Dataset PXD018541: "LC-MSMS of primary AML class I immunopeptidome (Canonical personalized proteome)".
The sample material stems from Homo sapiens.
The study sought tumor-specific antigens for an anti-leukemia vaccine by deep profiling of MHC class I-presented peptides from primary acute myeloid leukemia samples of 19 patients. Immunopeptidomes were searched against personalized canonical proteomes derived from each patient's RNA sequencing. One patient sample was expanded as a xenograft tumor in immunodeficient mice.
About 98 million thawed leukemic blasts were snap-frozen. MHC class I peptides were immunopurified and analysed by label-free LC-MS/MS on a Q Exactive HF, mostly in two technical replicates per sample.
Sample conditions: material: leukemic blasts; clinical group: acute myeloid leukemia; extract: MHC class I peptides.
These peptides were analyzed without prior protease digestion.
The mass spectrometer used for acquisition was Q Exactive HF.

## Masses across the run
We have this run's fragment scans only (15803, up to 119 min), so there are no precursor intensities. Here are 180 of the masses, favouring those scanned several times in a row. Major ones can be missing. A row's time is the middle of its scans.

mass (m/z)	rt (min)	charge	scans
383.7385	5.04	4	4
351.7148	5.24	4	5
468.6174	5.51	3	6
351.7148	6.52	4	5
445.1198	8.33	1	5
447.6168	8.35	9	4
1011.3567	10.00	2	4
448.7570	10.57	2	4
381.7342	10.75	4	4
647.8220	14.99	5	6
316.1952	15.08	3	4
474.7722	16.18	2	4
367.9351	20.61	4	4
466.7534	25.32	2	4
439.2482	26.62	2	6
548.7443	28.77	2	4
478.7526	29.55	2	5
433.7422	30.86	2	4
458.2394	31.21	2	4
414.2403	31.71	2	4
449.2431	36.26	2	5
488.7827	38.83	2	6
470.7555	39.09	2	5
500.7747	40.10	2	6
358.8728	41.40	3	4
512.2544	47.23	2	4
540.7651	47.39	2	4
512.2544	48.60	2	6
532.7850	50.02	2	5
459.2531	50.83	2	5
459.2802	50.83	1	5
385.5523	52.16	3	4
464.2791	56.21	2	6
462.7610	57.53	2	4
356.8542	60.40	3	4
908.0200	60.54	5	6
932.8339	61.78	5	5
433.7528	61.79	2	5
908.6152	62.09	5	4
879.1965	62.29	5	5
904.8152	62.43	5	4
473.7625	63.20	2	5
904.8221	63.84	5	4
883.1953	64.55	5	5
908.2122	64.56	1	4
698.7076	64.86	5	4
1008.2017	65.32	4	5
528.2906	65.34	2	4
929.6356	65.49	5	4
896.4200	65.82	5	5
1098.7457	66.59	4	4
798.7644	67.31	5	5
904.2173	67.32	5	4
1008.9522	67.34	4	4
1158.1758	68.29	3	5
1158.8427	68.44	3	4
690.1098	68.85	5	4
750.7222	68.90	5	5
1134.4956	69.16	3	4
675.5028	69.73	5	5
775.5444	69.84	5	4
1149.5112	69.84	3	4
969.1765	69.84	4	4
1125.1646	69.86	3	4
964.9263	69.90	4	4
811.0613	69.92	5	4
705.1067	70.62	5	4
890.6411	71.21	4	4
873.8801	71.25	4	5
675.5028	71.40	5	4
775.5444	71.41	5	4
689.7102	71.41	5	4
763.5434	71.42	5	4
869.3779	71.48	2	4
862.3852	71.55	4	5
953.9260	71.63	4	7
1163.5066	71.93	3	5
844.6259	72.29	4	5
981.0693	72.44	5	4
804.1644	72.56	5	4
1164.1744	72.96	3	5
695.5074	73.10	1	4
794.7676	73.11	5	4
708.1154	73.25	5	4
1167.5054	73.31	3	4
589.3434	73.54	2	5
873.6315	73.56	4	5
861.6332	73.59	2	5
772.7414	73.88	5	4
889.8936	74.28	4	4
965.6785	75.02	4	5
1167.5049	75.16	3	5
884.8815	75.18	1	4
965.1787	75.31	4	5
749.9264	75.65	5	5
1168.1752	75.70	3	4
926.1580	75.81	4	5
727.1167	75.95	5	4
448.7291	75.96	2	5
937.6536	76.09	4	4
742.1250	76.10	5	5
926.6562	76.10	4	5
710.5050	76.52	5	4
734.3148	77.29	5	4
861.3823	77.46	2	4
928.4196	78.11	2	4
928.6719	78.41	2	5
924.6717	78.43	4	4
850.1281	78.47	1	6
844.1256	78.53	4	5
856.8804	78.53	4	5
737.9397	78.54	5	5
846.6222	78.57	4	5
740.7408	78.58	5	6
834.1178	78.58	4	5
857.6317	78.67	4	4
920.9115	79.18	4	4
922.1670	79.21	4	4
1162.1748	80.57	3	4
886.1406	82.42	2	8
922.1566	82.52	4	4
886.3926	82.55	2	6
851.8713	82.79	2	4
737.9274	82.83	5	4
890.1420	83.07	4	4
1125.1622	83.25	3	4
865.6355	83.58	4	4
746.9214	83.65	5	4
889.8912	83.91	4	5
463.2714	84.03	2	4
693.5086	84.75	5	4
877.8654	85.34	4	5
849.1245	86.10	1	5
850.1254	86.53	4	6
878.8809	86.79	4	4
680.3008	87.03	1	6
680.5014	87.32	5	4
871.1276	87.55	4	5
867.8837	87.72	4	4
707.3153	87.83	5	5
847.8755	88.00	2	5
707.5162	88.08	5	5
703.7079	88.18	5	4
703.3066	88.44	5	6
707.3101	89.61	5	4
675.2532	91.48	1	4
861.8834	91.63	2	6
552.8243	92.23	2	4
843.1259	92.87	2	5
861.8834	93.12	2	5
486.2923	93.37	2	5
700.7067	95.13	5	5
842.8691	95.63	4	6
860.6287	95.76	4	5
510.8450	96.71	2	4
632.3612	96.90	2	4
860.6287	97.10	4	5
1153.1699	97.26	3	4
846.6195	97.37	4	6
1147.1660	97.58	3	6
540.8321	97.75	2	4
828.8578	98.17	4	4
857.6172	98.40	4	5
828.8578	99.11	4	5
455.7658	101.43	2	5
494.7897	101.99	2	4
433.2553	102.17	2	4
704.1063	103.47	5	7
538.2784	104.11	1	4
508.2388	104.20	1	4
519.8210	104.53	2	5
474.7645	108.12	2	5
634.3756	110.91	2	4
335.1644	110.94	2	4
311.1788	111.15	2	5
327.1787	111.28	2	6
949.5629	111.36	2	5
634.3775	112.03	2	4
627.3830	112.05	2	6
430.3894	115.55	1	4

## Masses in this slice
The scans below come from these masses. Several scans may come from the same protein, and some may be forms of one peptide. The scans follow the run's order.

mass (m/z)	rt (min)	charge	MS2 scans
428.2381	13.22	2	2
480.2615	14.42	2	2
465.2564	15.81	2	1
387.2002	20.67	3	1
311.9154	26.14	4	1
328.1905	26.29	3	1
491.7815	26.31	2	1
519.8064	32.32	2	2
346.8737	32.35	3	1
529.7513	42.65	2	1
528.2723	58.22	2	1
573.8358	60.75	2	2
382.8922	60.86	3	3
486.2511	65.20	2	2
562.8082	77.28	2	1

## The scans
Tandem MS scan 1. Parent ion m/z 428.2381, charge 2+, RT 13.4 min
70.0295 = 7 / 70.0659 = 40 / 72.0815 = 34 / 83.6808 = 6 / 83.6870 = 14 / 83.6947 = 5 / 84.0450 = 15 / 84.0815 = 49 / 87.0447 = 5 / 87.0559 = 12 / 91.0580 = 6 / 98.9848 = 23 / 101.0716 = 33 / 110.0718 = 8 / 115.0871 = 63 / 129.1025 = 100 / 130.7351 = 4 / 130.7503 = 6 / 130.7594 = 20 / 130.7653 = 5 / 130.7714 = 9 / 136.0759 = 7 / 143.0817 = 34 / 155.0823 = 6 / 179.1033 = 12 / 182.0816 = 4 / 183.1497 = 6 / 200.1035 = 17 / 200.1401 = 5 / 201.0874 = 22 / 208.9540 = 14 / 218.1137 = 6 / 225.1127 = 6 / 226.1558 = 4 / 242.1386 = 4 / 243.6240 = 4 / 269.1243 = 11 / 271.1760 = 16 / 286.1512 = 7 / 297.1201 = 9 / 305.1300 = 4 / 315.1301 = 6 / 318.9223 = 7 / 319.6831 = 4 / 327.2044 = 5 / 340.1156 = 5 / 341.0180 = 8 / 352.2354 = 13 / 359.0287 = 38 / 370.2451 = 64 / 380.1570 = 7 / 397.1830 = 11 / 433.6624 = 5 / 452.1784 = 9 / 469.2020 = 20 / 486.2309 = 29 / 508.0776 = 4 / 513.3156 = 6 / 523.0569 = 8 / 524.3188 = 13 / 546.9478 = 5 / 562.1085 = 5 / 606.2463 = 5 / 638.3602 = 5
Labelled peaks:
mz,ion
218.11,y2 +QA
486.23,y5 +PGN
143.08,b2 +AA
271.18,b3 +K
370.25,b4 +V
524.32,b6 +PG
638.36,b7 +N
319.68,b7++
200.10,y2-H2O
201.09,y2-NH3
315.13,y3-NH3
469.20,y5-NH3
352.24,b4-H2O
115.09,a2
269.12,internal PGN
397.18,internal PGNQ
70.07,immonium P
72.08,immonium V
84.05,immonium Q-NH3
84.08,immonium K-NH3
87.06,immonium N
101.07,immonium Q
Putative IDs: {"AAKVPGNQA": 0.99}
Source protein: Chromodomain-helicase-DNA-binding protein 8 (CHD8, Q9HCK8)

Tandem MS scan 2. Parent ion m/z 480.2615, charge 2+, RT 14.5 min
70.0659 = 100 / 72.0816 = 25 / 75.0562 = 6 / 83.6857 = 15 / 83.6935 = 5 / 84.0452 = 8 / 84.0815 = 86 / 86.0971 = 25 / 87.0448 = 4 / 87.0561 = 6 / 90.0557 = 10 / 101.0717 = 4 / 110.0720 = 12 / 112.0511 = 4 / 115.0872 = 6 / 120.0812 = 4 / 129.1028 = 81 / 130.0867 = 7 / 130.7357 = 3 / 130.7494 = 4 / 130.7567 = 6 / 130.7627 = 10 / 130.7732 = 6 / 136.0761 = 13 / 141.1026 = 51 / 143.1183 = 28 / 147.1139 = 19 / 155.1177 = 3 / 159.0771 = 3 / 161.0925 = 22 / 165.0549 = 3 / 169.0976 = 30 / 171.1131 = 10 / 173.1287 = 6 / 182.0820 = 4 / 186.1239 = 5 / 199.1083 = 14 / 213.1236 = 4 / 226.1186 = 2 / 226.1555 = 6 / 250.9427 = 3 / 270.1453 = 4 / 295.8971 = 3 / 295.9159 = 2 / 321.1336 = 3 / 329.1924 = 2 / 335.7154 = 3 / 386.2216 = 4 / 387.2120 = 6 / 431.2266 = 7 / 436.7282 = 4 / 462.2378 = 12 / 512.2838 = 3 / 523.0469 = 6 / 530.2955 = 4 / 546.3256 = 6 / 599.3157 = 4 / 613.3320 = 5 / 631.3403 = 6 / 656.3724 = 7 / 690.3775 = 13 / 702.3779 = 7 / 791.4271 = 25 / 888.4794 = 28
Labelled peaks:
mz,ion
90.06,y1 +A
161.09,y2 +A
546.33,y6
690.38,y8 +GS
791.43,y9 +T
888.48,y10 +P
169.10,b2 +AP
270.15,b3 +T
599.32,b7
387.21,y9-H2O++
141.10,a2
70.07,immonium P
72.08,immonium V
84.08,immonium K-NH3
Putative IDs: {"APTGSGKTVAA": 0.99}
Source protein: Activating signal cointegrator 1 complex subunit 3 (ASCC3, Q8N3C0)

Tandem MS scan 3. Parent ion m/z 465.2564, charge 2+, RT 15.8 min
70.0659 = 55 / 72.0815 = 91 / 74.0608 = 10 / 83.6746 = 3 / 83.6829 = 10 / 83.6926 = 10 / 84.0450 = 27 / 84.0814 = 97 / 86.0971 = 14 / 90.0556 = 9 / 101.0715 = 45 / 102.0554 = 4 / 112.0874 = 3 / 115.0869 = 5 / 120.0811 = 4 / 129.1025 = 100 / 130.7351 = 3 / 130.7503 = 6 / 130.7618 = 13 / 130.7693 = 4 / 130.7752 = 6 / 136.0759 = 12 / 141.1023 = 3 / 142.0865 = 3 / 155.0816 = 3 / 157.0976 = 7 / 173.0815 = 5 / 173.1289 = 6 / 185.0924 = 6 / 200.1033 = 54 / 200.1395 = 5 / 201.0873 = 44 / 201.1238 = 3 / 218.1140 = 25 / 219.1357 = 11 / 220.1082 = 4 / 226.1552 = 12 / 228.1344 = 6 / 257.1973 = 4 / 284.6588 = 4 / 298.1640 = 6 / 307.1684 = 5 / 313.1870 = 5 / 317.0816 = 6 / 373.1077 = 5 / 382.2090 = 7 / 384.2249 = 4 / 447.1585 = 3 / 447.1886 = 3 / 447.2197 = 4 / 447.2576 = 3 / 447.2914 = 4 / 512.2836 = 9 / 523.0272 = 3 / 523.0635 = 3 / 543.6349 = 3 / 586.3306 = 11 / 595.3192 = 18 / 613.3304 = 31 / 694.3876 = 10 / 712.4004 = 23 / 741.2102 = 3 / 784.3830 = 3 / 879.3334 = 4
Labelled peaks:
mz,ion
90.06,y1 +A
218.11,y2 +Q
185.09,b2 +SP
313.19,b3 +K
384.22,b4 +A
512.28,b5 +Q
613.33,b6 +T
307.17,b6++
712.40,b7 +V
200.10,y2-H2O
201.09,y2-NH3
595.32,b6-H2O
298.16,b6-H2O++
694.39,b7-H2O
157.10,a2
70.07,immonium P
72.08,immonium V
74.06,immonium T
84.05,immonium Q-NH3
84.08,immonium K-NH3
101.07,immonium Q
Putative IDs: {"SPKAQTVQA": 0.99}
Source protein: PHD and RING finger domain-containing protein 1 (PHRF1, Q9P1Y6)

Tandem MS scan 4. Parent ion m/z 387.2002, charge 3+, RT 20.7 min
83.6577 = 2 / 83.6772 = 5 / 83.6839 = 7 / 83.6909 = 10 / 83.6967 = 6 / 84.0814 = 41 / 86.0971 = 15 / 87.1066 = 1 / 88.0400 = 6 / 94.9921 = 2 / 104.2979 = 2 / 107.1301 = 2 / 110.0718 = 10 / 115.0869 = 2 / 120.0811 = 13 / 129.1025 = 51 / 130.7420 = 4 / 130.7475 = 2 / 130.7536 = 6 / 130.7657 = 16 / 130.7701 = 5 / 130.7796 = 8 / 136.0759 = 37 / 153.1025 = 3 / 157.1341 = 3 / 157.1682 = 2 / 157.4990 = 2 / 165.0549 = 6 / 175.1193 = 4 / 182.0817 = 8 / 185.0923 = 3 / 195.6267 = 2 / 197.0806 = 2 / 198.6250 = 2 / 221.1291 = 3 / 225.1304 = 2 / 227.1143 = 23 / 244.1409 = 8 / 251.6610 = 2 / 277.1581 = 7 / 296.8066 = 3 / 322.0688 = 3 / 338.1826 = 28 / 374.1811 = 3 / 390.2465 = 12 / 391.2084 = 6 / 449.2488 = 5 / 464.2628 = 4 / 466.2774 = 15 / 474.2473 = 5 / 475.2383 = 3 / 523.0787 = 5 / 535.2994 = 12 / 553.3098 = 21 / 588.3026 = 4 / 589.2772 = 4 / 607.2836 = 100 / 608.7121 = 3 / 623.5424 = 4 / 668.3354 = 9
Labelled peaks:
mz,ion
182.08,y1 +Y
338.18,y2 +R
466.28,y3 +K
553.31,y4 +S
277.16,y4++
668.34,y5 +D
244.14,b2 +SR
391.21,b3 +F
607.28,b5 +TD
449.25,y3-NH3
225.13,y3-NH3++
535.30,y4-H2O
227.11,b2-NH3
374.18,b3-NH3
474.25,b4-H2O
589.28,b5-H2O
84.08,immonium K-NH3
88.04,immonium D
120.08,immonium F
136.08,immonium Y
Putative IDs: {"SRFTDSKRY": 0.99}
Source protein: SIN3-HDAC complex-associated factor (SINHCAF, Q9NP50)

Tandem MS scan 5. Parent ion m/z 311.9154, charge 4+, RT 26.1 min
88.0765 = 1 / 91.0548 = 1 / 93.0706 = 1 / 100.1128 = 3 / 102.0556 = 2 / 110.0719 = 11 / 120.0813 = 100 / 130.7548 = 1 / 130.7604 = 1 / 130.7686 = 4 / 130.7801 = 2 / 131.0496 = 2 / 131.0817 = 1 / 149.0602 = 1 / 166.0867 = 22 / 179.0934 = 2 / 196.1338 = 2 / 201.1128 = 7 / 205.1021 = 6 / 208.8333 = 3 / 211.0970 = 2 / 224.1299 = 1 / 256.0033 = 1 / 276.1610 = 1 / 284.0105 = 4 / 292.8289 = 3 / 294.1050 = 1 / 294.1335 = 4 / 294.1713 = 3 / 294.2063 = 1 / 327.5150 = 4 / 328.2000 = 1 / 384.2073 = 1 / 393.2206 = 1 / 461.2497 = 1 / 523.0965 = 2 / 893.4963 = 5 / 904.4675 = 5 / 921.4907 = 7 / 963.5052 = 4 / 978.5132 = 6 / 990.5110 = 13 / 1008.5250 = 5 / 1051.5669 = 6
Labelled peaks:
mz,ion
166.09,y1 +F
328.20,b4++
921.49,b6 +EH
461.25,b6++
1008.53,b7 +S
384.21,b5-NH3++
904.47,b6-NH3
990.51,b7-H2O
893.50,a6
102.06,immonium E
110.07,immonium H
120.08,immonium F
Putative IDs: {"RRWREHSAF": 0.99}
Source protein: Translocating chain-associated membrane protein 1 (TRAM1, Q15629)

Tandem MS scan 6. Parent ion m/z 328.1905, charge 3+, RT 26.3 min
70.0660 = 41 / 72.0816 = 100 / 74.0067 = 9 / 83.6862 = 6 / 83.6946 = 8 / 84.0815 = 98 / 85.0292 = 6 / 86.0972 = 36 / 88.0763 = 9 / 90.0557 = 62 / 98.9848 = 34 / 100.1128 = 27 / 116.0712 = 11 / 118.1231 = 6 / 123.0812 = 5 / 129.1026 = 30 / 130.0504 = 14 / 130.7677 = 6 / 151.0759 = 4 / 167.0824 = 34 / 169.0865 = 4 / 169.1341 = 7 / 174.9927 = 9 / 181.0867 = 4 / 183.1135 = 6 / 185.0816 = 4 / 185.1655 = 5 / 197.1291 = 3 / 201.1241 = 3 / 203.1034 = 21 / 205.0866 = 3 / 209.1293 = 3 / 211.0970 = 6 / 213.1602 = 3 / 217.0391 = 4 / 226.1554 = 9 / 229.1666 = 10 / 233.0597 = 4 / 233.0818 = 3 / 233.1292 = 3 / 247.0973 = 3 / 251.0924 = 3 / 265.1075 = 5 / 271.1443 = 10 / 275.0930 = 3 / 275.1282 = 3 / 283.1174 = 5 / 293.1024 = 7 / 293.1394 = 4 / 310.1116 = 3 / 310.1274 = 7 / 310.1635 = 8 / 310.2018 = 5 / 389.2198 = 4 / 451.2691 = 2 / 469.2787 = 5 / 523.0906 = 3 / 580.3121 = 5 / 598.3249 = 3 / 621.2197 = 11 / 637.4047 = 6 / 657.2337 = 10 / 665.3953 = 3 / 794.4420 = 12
Labelled peaks:
mz,ion
90.06,y1 +A
226.16,b2 +KP
469.28,b4 +KD
665.40,b6 +PV
794.44,b7 +E
209.13,b2-NH3
451.27,b4-H2O
637.40,a6
70.07,immonium P
72.08,immonium V
84.08,immonium K-NH3
Putative IDs: {"KPKDPVEVA": 0.99}
Source protein: ETS-related transcription factor Elf-1 (ELF1, P32519)

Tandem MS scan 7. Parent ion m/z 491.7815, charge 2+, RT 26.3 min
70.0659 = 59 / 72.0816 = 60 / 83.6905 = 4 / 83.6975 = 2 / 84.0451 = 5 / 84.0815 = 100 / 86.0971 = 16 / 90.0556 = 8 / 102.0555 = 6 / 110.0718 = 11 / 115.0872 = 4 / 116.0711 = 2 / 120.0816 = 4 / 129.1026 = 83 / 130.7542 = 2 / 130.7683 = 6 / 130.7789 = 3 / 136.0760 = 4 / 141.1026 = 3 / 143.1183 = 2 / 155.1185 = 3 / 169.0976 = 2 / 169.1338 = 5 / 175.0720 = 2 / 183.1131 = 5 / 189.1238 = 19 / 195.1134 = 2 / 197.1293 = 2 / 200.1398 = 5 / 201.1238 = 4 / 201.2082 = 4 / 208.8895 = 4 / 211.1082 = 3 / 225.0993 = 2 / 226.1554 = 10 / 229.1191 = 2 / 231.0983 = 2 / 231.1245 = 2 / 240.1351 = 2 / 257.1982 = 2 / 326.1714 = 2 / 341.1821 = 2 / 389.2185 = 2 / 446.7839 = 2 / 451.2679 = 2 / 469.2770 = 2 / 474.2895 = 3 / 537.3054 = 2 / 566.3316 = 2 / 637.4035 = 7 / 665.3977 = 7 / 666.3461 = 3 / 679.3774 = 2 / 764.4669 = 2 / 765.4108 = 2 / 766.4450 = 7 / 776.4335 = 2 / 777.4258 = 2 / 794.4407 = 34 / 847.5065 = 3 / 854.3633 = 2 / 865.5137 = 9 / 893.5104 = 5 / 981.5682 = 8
Same neutral mass as scan 6, at another charge and at about the same time. The peaks in common include scan 6's b2, b4, b6, b7 and y1.
Labelled peaks:
mz,ion
90.06,y1 +A
189.12,y2 +V
226.16,b2 +KP
469.28,b4 +KD
566.33,b5 +P
665.40,b6 +V
794.44,b7 +E
893.51,b8 +V
451.27,b4-H2O
776.43,b7-H2O
637.40,a6
766.45,a7
865.51,a8
326.17,internal PVE
341.18,internal PKD
537.31,internal PKDPV
666.35,internal PKDPVE
70.07,immonium P
72.08,immonium V
84.05,immonium E-H2O
84.08,immonium K-NH3
102.06,immonium E
Putative IDs: {"KPKDPVEVA": 0.99}
Source protein: ETS-related transcription factor Elf-1 (ELF1, P32519)

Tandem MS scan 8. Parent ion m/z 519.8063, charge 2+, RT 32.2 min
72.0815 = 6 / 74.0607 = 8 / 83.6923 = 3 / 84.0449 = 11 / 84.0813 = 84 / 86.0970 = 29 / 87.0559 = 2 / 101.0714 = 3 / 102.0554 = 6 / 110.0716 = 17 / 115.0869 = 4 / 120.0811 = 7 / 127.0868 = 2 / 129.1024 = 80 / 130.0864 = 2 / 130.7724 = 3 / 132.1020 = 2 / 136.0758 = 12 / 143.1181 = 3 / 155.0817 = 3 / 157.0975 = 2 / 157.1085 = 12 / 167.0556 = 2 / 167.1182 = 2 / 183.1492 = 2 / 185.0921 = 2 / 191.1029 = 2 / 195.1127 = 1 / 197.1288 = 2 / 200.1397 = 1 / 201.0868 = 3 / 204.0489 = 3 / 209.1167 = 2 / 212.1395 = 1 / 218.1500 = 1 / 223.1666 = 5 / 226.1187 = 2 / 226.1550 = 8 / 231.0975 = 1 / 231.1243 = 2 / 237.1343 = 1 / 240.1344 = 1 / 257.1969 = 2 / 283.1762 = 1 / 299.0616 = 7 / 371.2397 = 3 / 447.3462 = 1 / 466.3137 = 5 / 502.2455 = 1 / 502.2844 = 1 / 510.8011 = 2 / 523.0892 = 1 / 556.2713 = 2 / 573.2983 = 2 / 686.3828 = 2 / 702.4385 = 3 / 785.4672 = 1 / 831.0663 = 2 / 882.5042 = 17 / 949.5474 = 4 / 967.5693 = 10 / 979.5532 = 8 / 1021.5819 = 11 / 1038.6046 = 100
Labelled peaks:
mz,ion
573.30,y5
686.38,y6 +L
882.50,y8 +PV
466.31,b4
201.09,y2-H2O
556.27,y5-NH3
237.13,b2-NH3
702.44,b6-NH3
510.80,p-H2O++
1038.60,p
72.08,immonium V
74.06,immonium T
84.04,immonium E-H2O
86.10,immonium L/I
102.06,immonium E
Putative IDs: {"RPVLPRTEA": 0.90}
Source protein: Ribosomal RNA-processing protein 7 homolog A (RRP7A, Q9Y3A4) (or a close relative)

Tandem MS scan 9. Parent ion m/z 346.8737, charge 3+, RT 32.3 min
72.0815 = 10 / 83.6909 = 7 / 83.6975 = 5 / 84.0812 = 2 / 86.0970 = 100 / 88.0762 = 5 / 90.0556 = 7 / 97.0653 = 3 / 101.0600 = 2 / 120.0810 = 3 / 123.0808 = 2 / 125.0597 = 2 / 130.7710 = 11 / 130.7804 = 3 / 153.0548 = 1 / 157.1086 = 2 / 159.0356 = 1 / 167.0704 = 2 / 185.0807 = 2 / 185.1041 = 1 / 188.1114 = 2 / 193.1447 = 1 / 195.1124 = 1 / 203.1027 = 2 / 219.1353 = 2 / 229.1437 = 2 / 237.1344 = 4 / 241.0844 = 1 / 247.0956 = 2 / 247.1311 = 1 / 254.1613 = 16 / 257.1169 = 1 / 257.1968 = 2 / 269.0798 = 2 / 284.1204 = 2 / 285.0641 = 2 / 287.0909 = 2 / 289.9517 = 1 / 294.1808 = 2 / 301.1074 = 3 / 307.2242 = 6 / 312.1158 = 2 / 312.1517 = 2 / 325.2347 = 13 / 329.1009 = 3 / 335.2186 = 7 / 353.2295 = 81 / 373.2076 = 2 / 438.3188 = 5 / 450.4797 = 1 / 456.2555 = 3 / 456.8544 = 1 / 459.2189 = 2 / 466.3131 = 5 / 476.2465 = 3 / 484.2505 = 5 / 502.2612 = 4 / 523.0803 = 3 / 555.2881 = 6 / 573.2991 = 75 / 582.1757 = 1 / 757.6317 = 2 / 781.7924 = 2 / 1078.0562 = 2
Labelled peaks:
mz,ion
90.06,y1 +A
476.25,y4 +RTE
573.30,y5 +P
254.16,b2 +RP
353.23,b3 +V
466.31,b4 +L
459.22,y4-NH3
555.29,y5-H2O
237.13,b2-NH3
335.22,b3-H2O
325.23,a3
438.32,a4
484.25,internal PRTE
72.08,immonium V
86.10,immonium L/I
Putative IDs: {"RPVLPRTEA": 0.99}
Source protein: Ribosomal RNA-processing protein 7 homolog A (RRP7A, Q9Y3A4) (or a close relative)

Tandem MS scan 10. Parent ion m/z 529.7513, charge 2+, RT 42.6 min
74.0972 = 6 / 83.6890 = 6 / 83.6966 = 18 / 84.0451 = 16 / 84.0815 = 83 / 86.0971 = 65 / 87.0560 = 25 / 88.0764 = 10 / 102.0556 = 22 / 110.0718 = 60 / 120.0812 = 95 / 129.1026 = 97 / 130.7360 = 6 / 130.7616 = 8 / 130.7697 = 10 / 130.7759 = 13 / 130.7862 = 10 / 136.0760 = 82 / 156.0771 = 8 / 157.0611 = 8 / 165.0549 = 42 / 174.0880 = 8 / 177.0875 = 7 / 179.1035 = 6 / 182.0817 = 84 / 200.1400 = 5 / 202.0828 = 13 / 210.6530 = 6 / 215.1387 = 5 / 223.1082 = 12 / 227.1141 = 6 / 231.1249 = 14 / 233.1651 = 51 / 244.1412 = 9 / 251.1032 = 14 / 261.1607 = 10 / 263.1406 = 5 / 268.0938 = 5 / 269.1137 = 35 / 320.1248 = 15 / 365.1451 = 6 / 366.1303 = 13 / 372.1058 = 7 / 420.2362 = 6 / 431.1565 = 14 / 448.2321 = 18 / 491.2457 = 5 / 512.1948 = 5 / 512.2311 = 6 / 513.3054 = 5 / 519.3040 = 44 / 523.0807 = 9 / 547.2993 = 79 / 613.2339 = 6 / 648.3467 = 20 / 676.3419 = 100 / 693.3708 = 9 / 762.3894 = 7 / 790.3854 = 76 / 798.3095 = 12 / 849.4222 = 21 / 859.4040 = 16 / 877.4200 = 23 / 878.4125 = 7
Labelled peaks:
mz,ion
182.08,y1 +Y
269.11,y2 +S
512.19,y4 +EN
244.14,b2 +SR
448.23,b4 +GF
547.30,b5 +V
676.34,b6 +E
790.39,b7 +N
877.42,b8 +S
251.10,y2-H2O
365.15,y3-H2O
366.13,y3-NH3
227.11,b2-NH3
859.40,b8-H2O
420.24,a4
519.30,a5
648.35,a6
762.39,a7
849.42,a8
174.09,internal NS-CO
202.08,internal NS
84.05,immonium E-H2O
87.06,immonium N
102.06,immonium E
120.08,immonium F
136.08,immonium Y
Putative IDs: {"SRGFVENSY": 0.99}
Source protein: DNA-directed RNA polymerase II subunit RPB1 (POLR2A, P24928)

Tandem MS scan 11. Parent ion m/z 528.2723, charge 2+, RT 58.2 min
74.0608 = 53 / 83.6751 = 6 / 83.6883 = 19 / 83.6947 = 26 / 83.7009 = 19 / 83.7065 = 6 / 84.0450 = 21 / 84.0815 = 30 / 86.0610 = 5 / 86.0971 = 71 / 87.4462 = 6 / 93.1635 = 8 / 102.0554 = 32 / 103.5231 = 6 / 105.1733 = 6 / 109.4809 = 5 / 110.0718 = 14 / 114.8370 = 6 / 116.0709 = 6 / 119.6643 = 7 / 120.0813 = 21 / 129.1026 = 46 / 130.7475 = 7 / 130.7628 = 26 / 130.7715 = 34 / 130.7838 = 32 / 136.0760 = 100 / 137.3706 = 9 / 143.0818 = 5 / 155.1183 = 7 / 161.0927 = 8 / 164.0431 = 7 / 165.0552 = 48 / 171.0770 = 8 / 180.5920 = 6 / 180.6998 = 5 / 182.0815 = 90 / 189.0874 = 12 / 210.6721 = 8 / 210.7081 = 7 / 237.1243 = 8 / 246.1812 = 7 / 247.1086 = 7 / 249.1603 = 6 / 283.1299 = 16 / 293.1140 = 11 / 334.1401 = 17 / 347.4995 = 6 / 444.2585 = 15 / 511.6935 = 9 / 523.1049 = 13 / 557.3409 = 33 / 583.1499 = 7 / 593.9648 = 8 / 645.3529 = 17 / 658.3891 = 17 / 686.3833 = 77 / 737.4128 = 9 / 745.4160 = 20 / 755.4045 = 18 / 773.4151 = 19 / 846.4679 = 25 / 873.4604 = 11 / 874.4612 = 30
Labelled peaks:
mz,ion
182.08,y1 +Y
283.13,y2 +T
444.26,b4
557.34,b5 +L
686.38,b6 +E
773.42,b7 +S
874.46,b8 +T
755.40,b7-H2O
658.39,a6
745.42,a7
846.47,a8
74.06,immonium T
84.05,immonium E-H2O
86.10,immonium L/I
102.06,immonium E
136.08,immonium Y
Putative IDs: {"SRSLLESTY": 0.99}
Source protein: Paired amphipathic helix protein Sin3a (SIN3A, Q96ST3)

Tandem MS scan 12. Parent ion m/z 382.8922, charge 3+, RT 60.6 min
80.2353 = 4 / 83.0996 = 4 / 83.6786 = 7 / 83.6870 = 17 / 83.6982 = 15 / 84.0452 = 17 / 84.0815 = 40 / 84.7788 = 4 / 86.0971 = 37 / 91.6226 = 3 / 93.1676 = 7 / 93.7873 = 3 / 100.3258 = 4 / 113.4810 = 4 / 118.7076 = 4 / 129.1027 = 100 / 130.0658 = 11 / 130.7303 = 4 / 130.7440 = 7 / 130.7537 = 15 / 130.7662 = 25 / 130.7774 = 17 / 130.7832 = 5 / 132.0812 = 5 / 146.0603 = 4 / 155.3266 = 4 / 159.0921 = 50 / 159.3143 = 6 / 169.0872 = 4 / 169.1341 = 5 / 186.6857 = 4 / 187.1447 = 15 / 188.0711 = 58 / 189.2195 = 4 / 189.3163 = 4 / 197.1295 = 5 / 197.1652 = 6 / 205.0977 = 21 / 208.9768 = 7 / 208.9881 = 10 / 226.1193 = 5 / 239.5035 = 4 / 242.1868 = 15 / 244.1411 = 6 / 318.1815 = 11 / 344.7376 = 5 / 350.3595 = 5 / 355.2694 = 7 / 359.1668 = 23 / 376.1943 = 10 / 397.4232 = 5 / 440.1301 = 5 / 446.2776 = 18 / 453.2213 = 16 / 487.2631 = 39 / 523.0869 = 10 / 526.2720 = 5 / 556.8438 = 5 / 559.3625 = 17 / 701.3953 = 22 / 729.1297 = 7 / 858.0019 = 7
Labelled peaks:
mz,ion
205.10,y1 +W
318.18,y2 +L
446.28,y3 +K
559.36,y4 +I
244.14,b2 +SR
359.17,b3 +D
487.26,b4 +K
701.40,b6 +TI
355.27,internal IKL
84.08,immonium K-NH3
86.10,immonium L/I
159.09,immonium W
Putative IDs: {"SRDKTIKLW": 0.99}
Source protein: Small ribosomal subunit protein RACK1 (RACK1, P63244)

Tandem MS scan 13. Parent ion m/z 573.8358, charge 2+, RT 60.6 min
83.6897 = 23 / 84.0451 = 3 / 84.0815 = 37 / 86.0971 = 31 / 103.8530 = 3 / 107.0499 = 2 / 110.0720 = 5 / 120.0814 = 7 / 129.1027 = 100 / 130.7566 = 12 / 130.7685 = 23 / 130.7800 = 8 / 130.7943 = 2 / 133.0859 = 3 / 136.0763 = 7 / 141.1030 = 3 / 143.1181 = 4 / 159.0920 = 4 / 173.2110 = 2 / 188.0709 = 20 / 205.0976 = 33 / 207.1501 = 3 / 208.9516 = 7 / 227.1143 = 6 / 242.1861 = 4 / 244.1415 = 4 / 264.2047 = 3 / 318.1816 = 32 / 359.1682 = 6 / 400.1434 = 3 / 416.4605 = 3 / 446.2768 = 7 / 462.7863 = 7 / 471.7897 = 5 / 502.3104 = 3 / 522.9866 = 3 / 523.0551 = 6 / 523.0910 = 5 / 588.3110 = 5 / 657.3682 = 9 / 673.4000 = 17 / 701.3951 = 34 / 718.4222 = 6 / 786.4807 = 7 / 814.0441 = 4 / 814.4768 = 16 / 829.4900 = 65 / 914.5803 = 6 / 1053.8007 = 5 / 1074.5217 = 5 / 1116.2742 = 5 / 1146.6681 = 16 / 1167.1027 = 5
The same neutral mass as scan 12, in a different charge state and at about the same time. Recurring here: scan 12's b2, b3, b6, y1, y2 and y3.
Labelled peaks:
mz,ion
205.10,y1 +W
318.18,y2 +L
446.28,y3 +K
244.14,b2 +SR
359.17,b3 +D
588.31,b5 +KT
701.40,b6 +I
829.49,b7 +K
471.79,b8++ +L
227.11,b2-NH3
462.79,b8-H2O++
673.40,a6
1146.67,p
84.08,immonium K-NH3
86.10,immonium L/I
159.09,immonium W
Putative IDs: {"SRDKTIKLW": 0.99}
Source protein: Small ribosomal subunit protein RACK1 (RACK1, P63244)

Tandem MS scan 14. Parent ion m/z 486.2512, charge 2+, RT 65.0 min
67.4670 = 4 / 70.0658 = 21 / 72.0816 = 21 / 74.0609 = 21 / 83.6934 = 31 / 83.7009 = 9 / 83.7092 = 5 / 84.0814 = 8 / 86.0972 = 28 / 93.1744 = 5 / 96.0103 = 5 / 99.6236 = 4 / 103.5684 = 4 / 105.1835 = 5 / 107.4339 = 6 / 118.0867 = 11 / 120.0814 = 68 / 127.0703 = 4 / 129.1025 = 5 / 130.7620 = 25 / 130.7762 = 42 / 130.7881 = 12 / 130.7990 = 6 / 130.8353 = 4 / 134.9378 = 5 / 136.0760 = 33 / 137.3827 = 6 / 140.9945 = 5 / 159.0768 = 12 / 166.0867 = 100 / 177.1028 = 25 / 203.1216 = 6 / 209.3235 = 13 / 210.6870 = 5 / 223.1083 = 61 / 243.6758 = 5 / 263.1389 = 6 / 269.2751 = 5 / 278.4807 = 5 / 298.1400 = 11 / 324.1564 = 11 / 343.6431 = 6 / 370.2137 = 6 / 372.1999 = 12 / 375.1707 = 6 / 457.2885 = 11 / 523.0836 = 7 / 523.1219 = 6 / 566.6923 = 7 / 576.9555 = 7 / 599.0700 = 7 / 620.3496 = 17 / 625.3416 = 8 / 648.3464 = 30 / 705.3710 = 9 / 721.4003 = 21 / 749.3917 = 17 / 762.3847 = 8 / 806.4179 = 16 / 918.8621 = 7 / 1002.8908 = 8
Labelled peaks:
mz,ion
166.09,y1 +F
223.11,y2 +G
324.16,y3 +T
372.20,b4
648.35,b6 +LY
749.39,b7 +T
806.42,b8 +G
620.35,a6
721.40,a7
159.08,internal TG
74.06,immonium T
86.10,immonium L/I
120.08,immonium F
136.08,immonium Y
Putative IDs: {"SRGALYTGF": 0.75}
Source protein: HLA class II histocompatibility antigen gamma chain (CD74, P04233), if the peptide is right

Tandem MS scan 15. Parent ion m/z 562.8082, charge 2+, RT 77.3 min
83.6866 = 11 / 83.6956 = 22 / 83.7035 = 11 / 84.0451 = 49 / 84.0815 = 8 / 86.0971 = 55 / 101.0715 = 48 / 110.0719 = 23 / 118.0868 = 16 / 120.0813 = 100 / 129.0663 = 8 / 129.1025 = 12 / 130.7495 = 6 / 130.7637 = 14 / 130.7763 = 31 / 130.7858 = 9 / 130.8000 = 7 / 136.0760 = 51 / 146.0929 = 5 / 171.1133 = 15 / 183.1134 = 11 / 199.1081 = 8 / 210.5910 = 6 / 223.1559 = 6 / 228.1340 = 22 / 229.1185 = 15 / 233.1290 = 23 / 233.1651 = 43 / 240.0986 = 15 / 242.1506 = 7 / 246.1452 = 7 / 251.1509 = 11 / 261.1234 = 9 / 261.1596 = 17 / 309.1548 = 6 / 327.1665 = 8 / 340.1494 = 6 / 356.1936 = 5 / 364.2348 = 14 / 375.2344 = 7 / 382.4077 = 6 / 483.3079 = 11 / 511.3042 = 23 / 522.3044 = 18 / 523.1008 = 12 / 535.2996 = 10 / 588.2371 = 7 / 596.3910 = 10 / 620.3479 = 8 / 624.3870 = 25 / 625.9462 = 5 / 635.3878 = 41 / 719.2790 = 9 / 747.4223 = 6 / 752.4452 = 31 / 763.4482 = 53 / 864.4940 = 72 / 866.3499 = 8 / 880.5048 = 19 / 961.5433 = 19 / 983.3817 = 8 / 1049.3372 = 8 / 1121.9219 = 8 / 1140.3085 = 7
Labelled peaks:
mz,ion
118.09,y1 +V
375.23,y3 +RT
522.30,y4 +F
635.39,y5 +L
763.45,y6 +Q
864.49,y7 +T
961.54,y8 +P
261.12,b2 +YP
233.13,a2
309.15,internal PTQ-H2O
327.17,internal PTQ
84.05,immonium Q-NH3
86.10,immonium L/I
101.07,immonium Q
120.08,immonium F
136.08,immonium Y
Putative IDs: {"YPTQLFRTV": 0.99}
Source protein: ETS-related transcription factor Elf-1 (ELF1, P32519)

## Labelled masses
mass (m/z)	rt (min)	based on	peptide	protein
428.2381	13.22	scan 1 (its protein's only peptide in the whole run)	AAKVPGNQA	CHD8 (rests on one peptide)
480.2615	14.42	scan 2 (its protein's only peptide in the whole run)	APTGSGKTVAA	ASCC3 (rests on one peptide)
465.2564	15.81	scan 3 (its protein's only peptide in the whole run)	SPKAQTVQA	PHRF1 (rests on one peptide)
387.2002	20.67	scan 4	SRFTDSKRY	SINHCAF
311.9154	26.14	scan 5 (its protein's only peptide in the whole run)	RRWREHSAF	TRAM1 (rests on one peptide)
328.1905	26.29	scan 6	KPKDPVEVA	ELF1
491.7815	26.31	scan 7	KPKDPVEVA	ELF1
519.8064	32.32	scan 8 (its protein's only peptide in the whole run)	RPVLPRTEA	RRP7A (or a close relative) (rests on one peptide)
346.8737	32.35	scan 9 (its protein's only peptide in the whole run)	RPVLPRTEA	RRP7A (or a close relative) (rests on one peptide)
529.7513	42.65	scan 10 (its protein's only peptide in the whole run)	SRGFVENSY	POLR2A (rests on one peptide)
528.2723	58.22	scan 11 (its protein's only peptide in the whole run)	SRSLLESTY	SIN3A (rests on one peptide)
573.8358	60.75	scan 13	SRDKTIKLW	RACK1
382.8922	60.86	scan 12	SRDKTIKLW	RACK1
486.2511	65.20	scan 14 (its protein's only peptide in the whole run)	SRGALYTGF (uncertain)	CD74, if the peptide is right (rests on one peptide)
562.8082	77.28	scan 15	YPTQLFRTV	ELF1

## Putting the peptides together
- Scans 6, 7 and 15: 2 peptides of ETS-related transcription factor Elf-1 (ELF1, P32519). These scans cover residues 354-362 and 378-386 of its 619 residues.